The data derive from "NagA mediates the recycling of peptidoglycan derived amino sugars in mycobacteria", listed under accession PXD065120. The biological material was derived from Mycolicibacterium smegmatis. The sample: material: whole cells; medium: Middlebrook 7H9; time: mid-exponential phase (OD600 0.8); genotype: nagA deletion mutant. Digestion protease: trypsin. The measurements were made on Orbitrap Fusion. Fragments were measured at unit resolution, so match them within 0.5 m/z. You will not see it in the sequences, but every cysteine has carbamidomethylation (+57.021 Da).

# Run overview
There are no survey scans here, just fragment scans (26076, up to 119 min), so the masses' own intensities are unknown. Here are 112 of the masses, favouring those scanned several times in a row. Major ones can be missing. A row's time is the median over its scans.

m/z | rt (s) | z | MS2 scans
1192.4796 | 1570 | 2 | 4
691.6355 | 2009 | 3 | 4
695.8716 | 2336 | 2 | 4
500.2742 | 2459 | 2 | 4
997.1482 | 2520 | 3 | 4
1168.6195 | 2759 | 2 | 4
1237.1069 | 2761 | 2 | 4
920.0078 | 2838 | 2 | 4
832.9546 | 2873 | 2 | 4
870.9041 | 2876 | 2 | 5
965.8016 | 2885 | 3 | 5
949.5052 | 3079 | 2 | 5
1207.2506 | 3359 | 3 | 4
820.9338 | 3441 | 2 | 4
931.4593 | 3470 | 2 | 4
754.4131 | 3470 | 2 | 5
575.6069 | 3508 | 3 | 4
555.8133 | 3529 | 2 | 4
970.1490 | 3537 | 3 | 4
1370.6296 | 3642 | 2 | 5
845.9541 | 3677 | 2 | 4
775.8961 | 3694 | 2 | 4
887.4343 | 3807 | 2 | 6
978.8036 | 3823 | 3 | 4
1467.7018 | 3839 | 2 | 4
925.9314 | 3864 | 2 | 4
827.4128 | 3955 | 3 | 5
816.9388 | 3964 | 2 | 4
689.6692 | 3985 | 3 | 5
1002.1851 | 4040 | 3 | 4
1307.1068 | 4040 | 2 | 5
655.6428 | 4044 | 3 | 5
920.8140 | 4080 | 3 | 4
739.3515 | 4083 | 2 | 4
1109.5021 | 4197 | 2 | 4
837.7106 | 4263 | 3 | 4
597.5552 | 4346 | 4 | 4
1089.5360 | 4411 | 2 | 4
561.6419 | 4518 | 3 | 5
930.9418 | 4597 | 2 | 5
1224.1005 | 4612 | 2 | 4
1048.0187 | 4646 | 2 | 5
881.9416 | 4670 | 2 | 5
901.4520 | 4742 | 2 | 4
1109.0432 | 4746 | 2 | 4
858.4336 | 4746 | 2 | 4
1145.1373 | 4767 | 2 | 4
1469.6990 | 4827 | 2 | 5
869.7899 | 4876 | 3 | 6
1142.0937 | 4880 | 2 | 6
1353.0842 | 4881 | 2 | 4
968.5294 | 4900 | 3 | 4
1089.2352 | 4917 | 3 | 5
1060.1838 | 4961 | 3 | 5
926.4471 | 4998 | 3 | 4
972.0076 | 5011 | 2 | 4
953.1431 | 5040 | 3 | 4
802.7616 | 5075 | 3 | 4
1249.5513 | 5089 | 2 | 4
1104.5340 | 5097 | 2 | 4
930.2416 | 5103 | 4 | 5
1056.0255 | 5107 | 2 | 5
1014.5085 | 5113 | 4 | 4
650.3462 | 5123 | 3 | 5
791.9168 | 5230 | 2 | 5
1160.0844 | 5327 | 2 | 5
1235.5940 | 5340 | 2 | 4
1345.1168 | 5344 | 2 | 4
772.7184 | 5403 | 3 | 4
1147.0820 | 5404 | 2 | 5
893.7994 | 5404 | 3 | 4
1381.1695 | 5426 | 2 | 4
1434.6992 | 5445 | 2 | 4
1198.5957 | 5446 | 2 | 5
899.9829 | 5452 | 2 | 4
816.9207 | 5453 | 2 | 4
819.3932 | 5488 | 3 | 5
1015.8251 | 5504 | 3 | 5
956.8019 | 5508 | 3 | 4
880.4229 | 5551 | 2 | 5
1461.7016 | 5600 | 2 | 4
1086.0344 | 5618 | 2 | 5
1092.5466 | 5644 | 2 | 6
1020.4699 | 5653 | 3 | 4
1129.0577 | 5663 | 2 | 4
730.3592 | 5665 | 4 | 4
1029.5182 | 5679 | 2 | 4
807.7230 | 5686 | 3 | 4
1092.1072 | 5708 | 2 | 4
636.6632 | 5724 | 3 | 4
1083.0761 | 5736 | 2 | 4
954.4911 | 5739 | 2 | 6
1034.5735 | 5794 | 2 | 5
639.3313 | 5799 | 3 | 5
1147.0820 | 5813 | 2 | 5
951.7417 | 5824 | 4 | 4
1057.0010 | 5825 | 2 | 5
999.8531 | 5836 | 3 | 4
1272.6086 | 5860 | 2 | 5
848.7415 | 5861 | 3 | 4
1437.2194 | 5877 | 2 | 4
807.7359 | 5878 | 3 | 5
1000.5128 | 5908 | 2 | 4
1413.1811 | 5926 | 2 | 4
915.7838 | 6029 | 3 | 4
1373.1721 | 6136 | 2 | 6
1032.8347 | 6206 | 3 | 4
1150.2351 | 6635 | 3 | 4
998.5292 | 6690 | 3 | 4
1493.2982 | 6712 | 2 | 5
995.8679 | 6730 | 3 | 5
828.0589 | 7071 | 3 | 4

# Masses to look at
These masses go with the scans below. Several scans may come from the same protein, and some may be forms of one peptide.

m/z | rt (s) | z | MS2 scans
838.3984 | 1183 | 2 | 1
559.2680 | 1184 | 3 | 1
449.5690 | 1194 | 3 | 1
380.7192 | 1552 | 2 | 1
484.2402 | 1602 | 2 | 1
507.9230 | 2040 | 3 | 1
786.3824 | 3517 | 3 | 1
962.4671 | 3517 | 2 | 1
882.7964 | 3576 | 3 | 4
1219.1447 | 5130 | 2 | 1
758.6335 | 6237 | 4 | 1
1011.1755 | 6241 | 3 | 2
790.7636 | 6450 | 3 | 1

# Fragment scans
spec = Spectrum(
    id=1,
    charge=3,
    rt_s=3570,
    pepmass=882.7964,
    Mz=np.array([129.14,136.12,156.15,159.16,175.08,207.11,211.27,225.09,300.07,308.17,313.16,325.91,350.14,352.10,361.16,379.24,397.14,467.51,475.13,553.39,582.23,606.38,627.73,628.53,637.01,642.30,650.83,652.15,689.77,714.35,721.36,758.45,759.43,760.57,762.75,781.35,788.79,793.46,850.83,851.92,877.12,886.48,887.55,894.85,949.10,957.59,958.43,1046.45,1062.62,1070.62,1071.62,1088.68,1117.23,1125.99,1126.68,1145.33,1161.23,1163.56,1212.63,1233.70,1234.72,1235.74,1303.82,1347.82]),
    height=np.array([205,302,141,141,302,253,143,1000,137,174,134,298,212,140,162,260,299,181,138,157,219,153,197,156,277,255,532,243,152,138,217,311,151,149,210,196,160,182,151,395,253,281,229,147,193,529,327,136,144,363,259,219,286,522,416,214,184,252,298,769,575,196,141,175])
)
Fragment annotation:
175.08,y1 +R
758.45,y7
886.48,y8 +Q
957.59,y9 +A
1070.62,y10 +L
1233.70,y11 +Y
949.10,y17^2
1125.99,y21^2
1161.23,y22^2 +A
225.09,b2 +HS
397.14,b4 +TA
1062.62,b11
1163.56,b12 +T
582.23,b12^2
650.83,b13^2 +H
788.79,b15^2 +IY
207.11,b2-H2O
308.17,b3-H2O
379.24,b4-H2O
877.12,parent-H2O^3
136.12,imm. Y
759.43,y7 isotope
958.43,y9 isotope
1071.62,y10 isotope
1234.72,y11 isotope
Best candidate: HSTAPQGAALQTHIYLAQGGLENLR
Match confidence: 99%
From: Cobaltochelatase, CobN subunit (cobN, A0QZ17)

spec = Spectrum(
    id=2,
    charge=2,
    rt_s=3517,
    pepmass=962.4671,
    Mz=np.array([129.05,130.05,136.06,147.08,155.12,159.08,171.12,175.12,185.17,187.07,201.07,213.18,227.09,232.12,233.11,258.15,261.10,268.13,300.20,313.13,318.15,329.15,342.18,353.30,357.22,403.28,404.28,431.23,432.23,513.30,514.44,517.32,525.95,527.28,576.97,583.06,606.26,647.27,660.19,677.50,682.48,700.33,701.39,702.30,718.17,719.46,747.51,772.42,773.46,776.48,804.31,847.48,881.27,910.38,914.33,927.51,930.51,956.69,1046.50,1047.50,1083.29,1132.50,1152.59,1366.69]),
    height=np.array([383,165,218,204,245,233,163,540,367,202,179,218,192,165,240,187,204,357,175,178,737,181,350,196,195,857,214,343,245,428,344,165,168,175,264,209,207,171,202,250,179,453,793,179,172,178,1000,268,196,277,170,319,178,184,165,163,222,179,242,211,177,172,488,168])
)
Fragment annotation:
147.08,y1 +K
606.26,y5
677.50,y6 +A
776.48,y7 +V
847.48,y8 +A
1152.59,y11 +PAH
576.97,y11^2
747.51,y14^2 +PED
261.10,b2 +YP
318.15,b3 +G
431.23,b4 +L
772.42,b7 +PED
129.05,y1-H2O
517.32,y4-H2O
300.20,b3-H2O
233.11,a2
403.28,a4
Best candidate: YPGLPEDPAHAVAAEQMK
Match confidence: 99%
From: Cys/Met metabolism pyridoxal-phosphate-dependent enzyme (MSMEI_2334, I7FZX1)

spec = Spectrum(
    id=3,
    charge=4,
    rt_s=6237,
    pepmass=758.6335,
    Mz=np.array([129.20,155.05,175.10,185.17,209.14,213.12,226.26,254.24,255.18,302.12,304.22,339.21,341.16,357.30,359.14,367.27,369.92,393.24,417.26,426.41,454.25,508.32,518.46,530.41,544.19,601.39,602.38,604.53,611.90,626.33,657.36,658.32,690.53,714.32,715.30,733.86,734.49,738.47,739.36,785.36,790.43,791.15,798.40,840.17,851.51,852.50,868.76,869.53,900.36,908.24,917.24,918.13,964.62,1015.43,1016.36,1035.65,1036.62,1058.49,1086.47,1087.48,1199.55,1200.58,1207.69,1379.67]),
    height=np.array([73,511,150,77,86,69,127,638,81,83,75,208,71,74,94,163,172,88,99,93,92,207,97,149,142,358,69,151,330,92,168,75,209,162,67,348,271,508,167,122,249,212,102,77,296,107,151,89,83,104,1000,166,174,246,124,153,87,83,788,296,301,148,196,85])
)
Fragment annotation:
175.10,y1 +R
304.22,y2 +E
417.26,y3 +I
530.41,y4 +L
601.39,y5 +A
738.47,y6 +H
369.92,y6^2
851.51,y7 +I
426.41,y7^2
964.62,y8 +L
1035.65,y9 +A
518.46,y9^2
1207.69,y11 +GD
604.53,y11^2
1379.67,y13 +GD
690.53,y13^2
733.86,y14^2 +S
790.43,y15^2 +I
840.17,y16^2 +V
917.24,y18^2 +PG
611.90,y18^3
209.14,b2 +AH
544.19,b5 +GYD
657.36,b6 +L
714.32,b7 +G
785.36,b8 +A
393.24,b8^2
900.36,b9 +D
1015.43,b10 +D
508.32,b10^2
1086.47,b11 +A
1199.55,b12 +I
908.24,y18-H2O^2
1058.49,a11
868.76,y17^2 or y26^3
602.38,y5 isotope
658.32,b6 isotope
715.30,b7 isotope
739.36,y6 isotope
852.50,y7 isotope
1016.36,b10 isotope
1036.62,y9 isotope
1087.48,b11 isotope
1200.58,b12 isotope
Best candidate: AHGYDLGADDAIPGVISGDGDALIHALIER
Match confidence: 99%
From: Cobaltochelatase, CobN subunit (cobN, A0QZ17)

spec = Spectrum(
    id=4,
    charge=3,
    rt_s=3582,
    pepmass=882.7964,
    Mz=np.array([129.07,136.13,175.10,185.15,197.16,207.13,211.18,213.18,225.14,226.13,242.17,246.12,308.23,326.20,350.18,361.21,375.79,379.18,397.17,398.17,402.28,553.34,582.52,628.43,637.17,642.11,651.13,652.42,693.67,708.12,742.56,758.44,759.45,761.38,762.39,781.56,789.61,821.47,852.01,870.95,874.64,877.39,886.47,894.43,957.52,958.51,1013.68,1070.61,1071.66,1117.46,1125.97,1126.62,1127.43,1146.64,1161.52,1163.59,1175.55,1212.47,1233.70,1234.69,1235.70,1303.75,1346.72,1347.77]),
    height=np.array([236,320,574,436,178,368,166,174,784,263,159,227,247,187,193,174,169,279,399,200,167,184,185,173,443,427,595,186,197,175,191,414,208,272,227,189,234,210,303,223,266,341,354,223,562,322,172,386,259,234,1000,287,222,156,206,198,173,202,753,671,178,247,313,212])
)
The same precursor as scan 1 and at about the same time. Recurring here: that scan's y1, y7, y8, y9, y10, y11, y21^2 and y22^2.
Fragment annotation:
175.10,y1 +R
402.28,y3 +NL
758.44,y7
886.47,y8 +Q
957.52,y9 +A
1070.61,y10 +L
1233.70,y11 +Y
1346.72,y12 +I
742.56,y13^2 +H
1125.97,y21^2
1161.52,y22^2 +A
225.14,b2 +HS
326.20,b3 +T
397.17,b4 +A
375.79,b8^2
821.47,b9 +A
1163.59,b12 +LQT
582.52,b12^2
651.13,b13^2 +H
207.13,b2-H2O
308.23,b3-H2O
379.18,b4-H2O
197.16,a2
136.13,imm. Y
759.45,y7 isotope
958.51,y9 isotope
1071.66,y10 isotope
1234.69,y11 isotope
1347.77,y12 isotope
Best candidate: HSTAPQGAALQTHIYLAQGGLENLR
Match confidence: 99%
From: Cobaltochelatase, CobN subunit (cobN, A0QZ17)

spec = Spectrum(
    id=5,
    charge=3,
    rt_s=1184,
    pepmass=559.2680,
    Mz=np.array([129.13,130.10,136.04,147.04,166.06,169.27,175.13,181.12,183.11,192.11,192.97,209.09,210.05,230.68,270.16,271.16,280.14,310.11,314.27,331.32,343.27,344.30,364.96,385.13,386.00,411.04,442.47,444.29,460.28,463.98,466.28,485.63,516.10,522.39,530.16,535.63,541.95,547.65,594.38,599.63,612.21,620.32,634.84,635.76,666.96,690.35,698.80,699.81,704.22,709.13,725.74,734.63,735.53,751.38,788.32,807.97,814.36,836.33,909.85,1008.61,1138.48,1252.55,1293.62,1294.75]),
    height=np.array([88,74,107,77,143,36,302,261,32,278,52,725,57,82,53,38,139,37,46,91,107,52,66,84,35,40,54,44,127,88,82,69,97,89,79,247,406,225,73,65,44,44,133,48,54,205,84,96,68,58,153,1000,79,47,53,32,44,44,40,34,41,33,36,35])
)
Fragment annotation:
175.13,y1 +R
331.32,y2 +R
166.06,y2^2
460.28,y3 +E
230.68,y3^2
385.13,y6^2 +HGD
541.95,y9^2 +LAE
634.84,y11^2 +AD
698.80,y12^2 +Q
466.28,y12^3
734.63,y13^2 +A
535.63,y14^3 +H
209.09,b2 +AH
280.14,b3 +A
594.38,b6 +QAD
314.27,y2-NH3
192.11,b2-NH3
181.12,a2
Best candidate: AHAQADLAEHGDERR
Match confidence: 99%
From: Cobaltochelatase, CobN subunit (cobN, A0QZ17)

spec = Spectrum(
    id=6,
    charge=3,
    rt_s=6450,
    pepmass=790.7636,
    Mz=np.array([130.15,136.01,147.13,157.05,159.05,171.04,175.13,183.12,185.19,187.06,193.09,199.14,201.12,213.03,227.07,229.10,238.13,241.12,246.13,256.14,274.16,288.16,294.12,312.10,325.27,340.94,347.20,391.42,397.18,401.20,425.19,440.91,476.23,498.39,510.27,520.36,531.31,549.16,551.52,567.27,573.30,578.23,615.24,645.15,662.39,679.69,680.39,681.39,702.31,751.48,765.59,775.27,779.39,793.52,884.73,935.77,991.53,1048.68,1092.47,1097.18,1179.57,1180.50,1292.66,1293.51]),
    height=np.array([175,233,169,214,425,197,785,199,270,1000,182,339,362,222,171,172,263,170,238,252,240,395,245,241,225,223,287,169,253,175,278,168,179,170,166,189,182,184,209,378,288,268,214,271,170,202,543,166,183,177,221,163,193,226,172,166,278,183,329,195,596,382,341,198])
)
Fragment annotation:
175.13,y1 +R
246.13,y2 +A
347.20,y3 +T
573.30,y5 +LI
991.53,y9
1092.47,y10 +T
1179.57,y11 +S
1292.66,y12 +L
187.06,b2 +DA
157.05,y1-H2O
229.10,y2-NH3
159.05,a2
1180.50,y11 isotope
1293.51,y12 isotope
Best candidate: DAVPSAPTILLLSTSDTDLITAR
Match confidence: 90%
From: Cobaltochelatase, CobN subunit (cobN, A0QZ17)

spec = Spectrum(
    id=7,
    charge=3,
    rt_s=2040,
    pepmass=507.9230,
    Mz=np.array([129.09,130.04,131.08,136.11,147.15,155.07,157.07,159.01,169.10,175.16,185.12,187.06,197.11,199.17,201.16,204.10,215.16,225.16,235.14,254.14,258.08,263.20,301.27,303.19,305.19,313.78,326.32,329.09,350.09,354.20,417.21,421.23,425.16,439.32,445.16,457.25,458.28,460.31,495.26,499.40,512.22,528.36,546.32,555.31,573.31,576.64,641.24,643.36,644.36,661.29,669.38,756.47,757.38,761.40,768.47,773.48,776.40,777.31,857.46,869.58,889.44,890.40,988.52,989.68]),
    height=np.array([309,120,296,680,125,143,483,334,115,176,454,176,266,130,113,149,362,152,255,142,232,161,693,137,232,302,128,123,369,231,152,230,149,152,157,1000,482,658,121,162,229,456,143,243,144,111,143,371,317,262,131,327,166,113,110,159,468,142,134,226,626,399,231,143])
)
Fragment annotation:
147.15,y1 +K
303.19,y2 +R
417.21,y3 +N
546.32,y4 +E
661.29,y5 +D
776.40,y6 +D
889.44,y7 +L
445.16,y7^2
988.52,y8 +V
576.64,y9^2 +Y
641.24,y10^2 +E
669.38,y11^2 +G
185.12,b2 +LA
129.09,y1-H2O
157.07,a2
136.11,imm. Y
777.31,y6 isotope
890.40,y7 isotope
989.68,y8 isotope
Best candidate: LAGEYVLDDENRK
Match confidence: 99%
From: Cobaltochelatase, CobN subunit (cobN, A0QZ17)

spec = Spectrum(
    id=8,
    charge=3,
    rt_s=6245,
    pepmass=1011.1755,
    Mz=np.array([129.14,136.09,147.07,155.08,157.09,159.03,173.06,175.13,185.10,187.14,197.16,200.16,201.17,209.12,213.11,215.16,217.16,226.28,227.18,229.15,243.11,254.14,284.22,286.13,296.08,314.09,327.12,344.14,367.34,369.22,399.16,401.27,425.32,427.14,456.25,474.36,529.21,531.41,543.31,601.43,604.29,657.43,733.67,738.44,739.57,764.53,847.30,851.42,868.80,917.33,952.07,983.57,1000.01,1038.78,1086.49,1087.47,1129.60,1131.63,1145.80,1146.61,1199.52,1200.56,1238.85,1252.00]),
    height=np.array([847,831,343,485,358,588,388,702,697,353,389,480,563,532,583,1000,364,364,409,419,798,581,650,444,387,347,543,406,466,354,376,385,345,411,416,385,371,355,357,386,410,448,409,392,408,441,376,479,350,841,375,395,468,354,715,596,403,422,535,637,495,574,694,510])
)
Same neutral mass as scan 3, in a different charge state and at about the same time. Recurring here: that scan's b2, b11, b12, y1, y5, y6, y7 and y18^2.
Fragment annotation:
175.13,y1 +R
601.43,y5
738.44,y6 +H
851.42,y7 +I
917.33,y18^2
209.12,b2 +AH
215.16,b4^2 +GY
1086.49,b11
1199.52,b12 +I
157.09,y1-H2O
868.80,y17^2 or y26^3
136.09,imm. Y
1087.47,b11 isotope
Best candidate: AHGYDLGADDAIPGVISGDGDALIHALIER
Match confidence: 90%
From: Cobaltochelatase, CobN subunit (cobN, A0QZ17)

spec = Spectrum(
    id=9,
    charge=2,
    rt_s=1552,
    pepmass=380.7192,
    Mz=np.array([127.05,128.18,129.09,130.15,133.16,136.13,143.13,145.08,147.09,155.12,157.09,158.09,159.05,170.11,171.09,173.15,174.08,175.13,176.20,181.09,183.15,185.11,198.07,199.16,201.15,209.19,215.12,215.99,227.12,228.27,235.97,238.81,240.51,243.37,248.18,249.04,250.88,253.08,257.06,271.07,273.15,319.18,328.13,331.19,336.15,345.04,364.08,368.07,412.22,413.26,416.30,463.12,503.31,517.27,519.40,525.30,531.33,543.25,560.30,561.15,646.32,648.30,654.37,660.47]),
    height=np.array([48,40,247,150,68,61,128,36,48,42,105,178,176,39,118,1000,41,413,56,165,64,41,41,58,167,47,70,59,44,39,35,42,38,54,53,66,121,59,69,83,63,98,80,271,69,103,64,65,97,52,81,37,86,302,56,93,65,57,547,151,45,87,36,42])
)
Fragment annotation:
175.13,y1 +R
416.30,y4 +AGL
503.31,y5 +S
560.30,y6 +G
201.15,b2 +SL
157.09,y1-H2O
158.09,y1-NH3
183.15,b2-H2O
173.15,a2
561.15,y6 isotope
Best candidate: SLGSAGLR
Match confidence: 99%
From: Cys/Met metabolism pyridoxal-phosphate-dependent enzyme (MSMEI_2334, I7FZX1)

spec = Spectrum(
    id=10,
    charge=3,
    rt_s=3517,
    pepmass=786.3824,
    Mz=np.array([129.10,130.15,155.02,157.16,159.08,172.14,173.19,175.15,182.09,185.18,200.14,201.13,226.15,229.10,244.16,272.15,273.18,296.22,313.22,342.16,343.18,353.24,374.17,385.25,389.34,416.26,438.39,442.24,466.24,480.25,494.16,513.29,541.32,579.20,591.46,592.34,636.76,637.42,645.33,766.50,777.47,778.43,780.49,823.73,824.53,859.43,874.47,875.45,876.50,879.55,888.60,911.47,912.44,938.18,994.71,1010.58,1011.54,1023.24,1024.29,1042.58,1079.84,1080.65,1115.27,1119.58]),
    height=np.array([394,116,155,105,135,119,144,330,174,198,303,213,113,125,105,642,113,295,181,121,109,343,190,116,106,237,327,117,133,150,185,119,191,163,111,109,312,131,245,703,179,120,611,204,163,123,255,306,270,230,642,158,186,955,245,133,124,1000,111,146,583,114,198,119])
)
Fragment annotation:
175.15,y1 +R
374.17,y4 +AGA
645.33,y7 +AAE
859.43,y9 +VD
579.20,y12^2 +RAA
636.76,y13^2 +D
766.50,y16^2 +GSD
888.60,y18^2 +ED
938.18,y19^2 +V
994.71,y20^2 +L
1023.24,y21^2 +G
1079.84,y22^2 +L
1115.27,y23^2 +A
200.14,b2 +QA
313.22,b3 +L
229.10,y2-NH3
912.44,y10-H2O
182.09,b2-H2O
296.22,b3-NH3
353.24,b4-NH3
172.14,a2
157.16,y1-H2O or b3^2
780.49,parent-H2O^3
Best candidate: QALGLVEDGSDDRAAVDAAEAGAR
Match confidence: 99%
From: Cobaltochelatase, CobN subunit (cobN, A0QZ17)

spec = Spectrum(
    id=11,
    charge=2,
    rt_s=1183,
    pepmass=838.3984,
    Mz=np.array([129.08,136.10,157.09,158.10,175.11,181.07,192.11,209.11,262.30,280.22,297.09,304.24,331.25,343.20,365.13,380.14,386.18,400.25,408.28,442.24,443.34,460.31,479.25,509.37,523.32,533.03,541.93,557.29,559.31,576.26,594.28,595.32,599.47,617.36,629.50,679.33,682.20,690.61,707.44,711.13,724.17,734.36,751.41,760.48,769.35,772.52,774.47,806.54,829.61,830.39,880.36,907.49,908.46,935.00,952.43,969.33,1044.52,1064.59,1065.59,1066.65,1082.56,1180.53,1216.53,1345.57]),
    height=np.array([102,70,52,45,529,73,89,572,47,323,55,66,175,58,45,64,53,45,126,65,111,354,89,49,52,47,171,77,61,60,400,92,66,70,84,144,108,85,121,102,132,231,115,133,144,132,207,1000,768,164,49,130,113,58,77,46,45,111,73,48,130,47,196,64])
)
Same neutral mass as scan 5, in a different charge state and at about the same time. Recurring here: that scan's b2, b3, b6, y1, y2, y3, y9^2 and y13^2.
Fragment annotation:
175.11,y1 +R
331.25,y2 +R
460.31,y3 +E
769.35,y6 +HGD
969.33,y8 +AE
1082.56,y9 +L
541.93,y9^2
599.47,y10^2 +D
734.36,y13^2 +AQA
209.11,b2 +AH
280.22,b3 +A
408.28,b4 +Q
479.25,b5 +A
594.28,b6 +D
707.44,b7 +L
907.49,b9 +AE
1044.52,b10 +H
1216.53,b12 +GD
1345.57,b13 +E
157.09,y1-H2O
442.24,y3-H2O
443.34,y3-NH3
557.29,y4-H2O
880.36,y7-H2O
952.43,y8-NH3
1064.59,y9-H2O
1180.53,y10-NH3
192.11,b2-NH3
262.30,b3-H2O
576.26,b6-H2O
760.48,b8-H2O
181.07,a2
380.14,a4
679.33,a7
751.41,y6-H2O or b14^2
829.61,parent-H2O^2
595.32,b6 isotope
Best candidate: AHAQADLAEHGDERR
Match confidence: 99%
From: Cobaltochelatase, CobN subunit (cobN, A0QZ17)

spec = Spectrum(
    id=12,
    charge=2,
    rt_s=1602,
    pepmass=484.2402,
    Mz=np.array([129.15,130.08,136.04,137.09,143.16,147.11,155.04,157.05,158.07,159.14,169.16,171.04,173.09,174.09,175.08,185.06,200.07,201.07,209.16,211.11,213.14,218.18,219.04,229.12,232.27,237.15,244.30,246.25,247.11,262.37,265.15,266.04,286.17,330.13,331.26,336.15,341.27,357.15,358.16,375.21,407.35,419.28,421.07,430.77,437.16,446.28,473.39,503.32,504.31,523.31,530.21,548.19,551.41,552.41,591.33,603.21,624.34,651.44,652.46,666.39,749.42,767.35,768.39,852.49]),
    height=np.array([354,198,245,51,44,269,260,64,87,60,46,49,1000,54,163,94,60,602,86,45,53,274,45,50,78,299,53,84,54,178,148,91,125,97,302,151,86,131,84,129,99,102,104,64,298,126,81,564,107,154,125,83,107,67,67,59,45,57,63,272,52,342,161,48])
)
Fragment annotation:
147.11,y1 +K
218.18,y2 +A
331.26,y3 +I
446.28,y4 +D
503.32,y5 +G
666.39,y6 +Y
767.35,y7 +T
201.07,b2 +AE
129.15,y1-H2O
200.07,y2-H2O
749.42,y7-H2O
173.09,a2
136.04,imm. Y
504.31,y5 isotope
768.39,y7 isotope
Best candidate: AETYGDIAK
Match confidence: 99%
From: Cobaltochelatase, CobN subunit (cobN, A0QZ17)

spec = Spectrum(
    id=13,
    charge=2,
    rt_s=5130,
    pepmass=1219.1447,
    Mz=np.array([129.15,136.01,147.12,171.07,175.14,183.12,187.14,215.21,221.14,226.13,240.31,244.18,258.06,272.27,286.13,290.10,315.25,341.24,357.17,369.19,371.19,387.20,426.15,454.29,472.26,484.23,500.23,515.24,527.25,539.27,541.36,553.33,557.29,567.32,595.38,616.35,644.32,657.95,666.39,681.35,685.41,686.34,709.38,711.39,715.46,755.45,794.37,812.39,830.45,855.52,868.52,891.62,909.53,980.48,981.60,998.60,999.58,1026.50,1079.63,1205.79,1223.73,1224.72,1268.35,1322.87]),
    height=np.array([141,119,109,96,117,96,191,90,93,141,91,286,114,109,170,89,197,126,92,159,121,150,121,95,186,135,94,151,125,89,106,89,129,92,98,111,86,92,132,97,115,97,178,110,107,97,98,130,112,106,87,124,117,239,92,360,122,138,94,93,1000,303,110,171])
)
Fragment annotation:
147.12,y1 +K
244.18,y2 +P
315.25,y3 +A
515.24,y5 +TV
685.41,y7 +GI
998.60,y10 +PSE
1223.73,y12 +PQ
1322.87,y13 +V
215.21,b2 +TI
387.20,b4 +DG
500.23,b5 +I
686.34,b7 +AD
830.45,b9 +GS
129.15,y1-H2O
226.13,y2-H2O
369.19,b4-H2O
553.33,b6-H2O
812.39,b9-H2O
1026.50,b11-H2O
187.14,a2
472.26,a5
715.46,a8
999.58,y10 isotope
1224.72,y12 isotope
Best candidate: TIDGIADGSLTAVPQPSEGITVAPK
Match confidence: 99%
From: Methionyl-tRNA formyltransferase (fmt, A0QWU2)

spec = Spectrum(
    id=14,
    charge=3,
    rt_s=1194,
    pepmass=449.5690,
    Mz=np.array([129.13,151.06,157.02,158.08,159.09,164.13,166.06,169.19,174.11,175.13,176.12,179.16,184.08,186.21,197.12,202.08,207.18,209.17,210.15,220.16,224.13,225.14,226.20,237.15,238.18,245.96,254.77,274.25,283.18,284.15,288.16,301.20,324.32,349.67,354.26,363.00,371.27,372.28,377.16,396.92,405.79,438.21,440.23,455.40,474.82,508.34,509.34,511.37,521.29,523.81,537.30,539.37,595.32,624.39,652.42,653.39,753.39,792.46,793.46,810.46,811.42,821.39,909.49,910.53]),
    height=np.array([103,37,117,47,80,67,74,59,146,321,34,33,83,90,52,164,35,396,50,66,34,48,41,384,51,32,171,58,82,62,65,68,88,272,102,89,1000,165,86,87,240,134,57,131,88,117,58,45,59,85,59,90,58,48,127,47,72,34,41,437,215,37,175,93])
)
Fragment annotation:
175.13,y1 +R
274.25,y2 +V
371.27,y3 +P
186.21,y3^2
508.34,y4 +H
254.77,y4^2
595.32,y5 +S
652.42,y6 +G
753.39,y7 +T
810.46,y8 +G
405.79,y8^2
909.49,y9 +V
455.40,y9^2
523.81,y10^2 +H
349.67,y10^3
202.08,b2 +NS
301.20,b3 +V
438.21,b4 +H
354.26,y3-NH3
792.46,y8-H2O
793.46,y8-NH3
396.92,y8-H2O^2
184.08,b2-H2O
283.18,b3-H2O
821.39,b9-H2O
174.11,a2
377.16,y7^2 or b8^2
372.28,y3 isotope
653.39,y6 isotope
811.42,y8 isotope
910.53,y9 isotope
Best candidate: NSVHVGTGSHPVR
Match confidence: 99%
From: Methionyl-tRNA formyltransferase (fmt, A0QWU2)

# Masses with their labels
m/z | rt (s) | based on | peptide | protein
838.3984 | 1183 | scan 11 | AHAQADLAEHGDERR | cobN
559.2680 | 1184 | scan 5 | AHAQADLAEHGDERR | cobN
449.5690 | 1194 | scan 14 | NSVHVGTGSHPVR | fmt
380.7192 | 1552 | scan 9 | SLGSAGLR | Cys/Met metabolism pyridoxal-phosphate-dependent enzyme (I7FZX1)
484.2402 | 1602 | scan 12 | AETYGDIAK | cobN
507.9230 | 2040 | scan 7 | LAGEYVLDDENRK | cobN
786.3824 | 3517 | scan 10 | QALGLVEDGSDDRAAVDAAEAGAR | cobN
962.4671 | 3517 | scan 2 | YPGLPEDPAHAVAAEQMK | Cys/Met metabolism pyridoxal-phosphate-dependent enzyme (I7FZX1)
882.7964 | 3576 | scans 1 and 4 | HSTAPQGAALQTHIYLAQGGLENLR | cobN
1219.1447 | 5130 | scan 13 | TIDGIADGSLTAVPQPSEGITVAPK | fmt
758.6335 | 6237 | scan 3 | AHGYDLGADDAIPGVISGDGDALIHALIER | cobN
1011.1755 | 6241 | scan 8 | AHGYDLGADDAIPGVISGDGDALIHALIER | cobN
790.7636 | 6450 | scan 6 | DAVPSAPTILLLSTSDTDLITAR | cobN

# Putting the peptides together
- Scans 1, 3, 4, 5, 6, 7, 8, 10, 11 and 12: 7 peptides of Cobaltochelatase, CobN subunit (cobN, A0QZ17). These scans cover residues 6-28, 98-122, 382-411, 601-609, 719-742, 957-971 and 1149-1161 of its 1211 residues.
- Scans 2 and 9: 2 peptides of Cys/Met metabolism pyridoxal-phosphate-dependent enzyme (MSMEI_2334, I7FZX1). These scans cover residues 242-249 and 275-292 of its 369 residues.
- Scans 13 and 14: 2 peptides of Methionyl-tRNA formyltransferase (fmt, A0QWU2). These scans cover residues 180-204 and 270-282 of its 312 residues.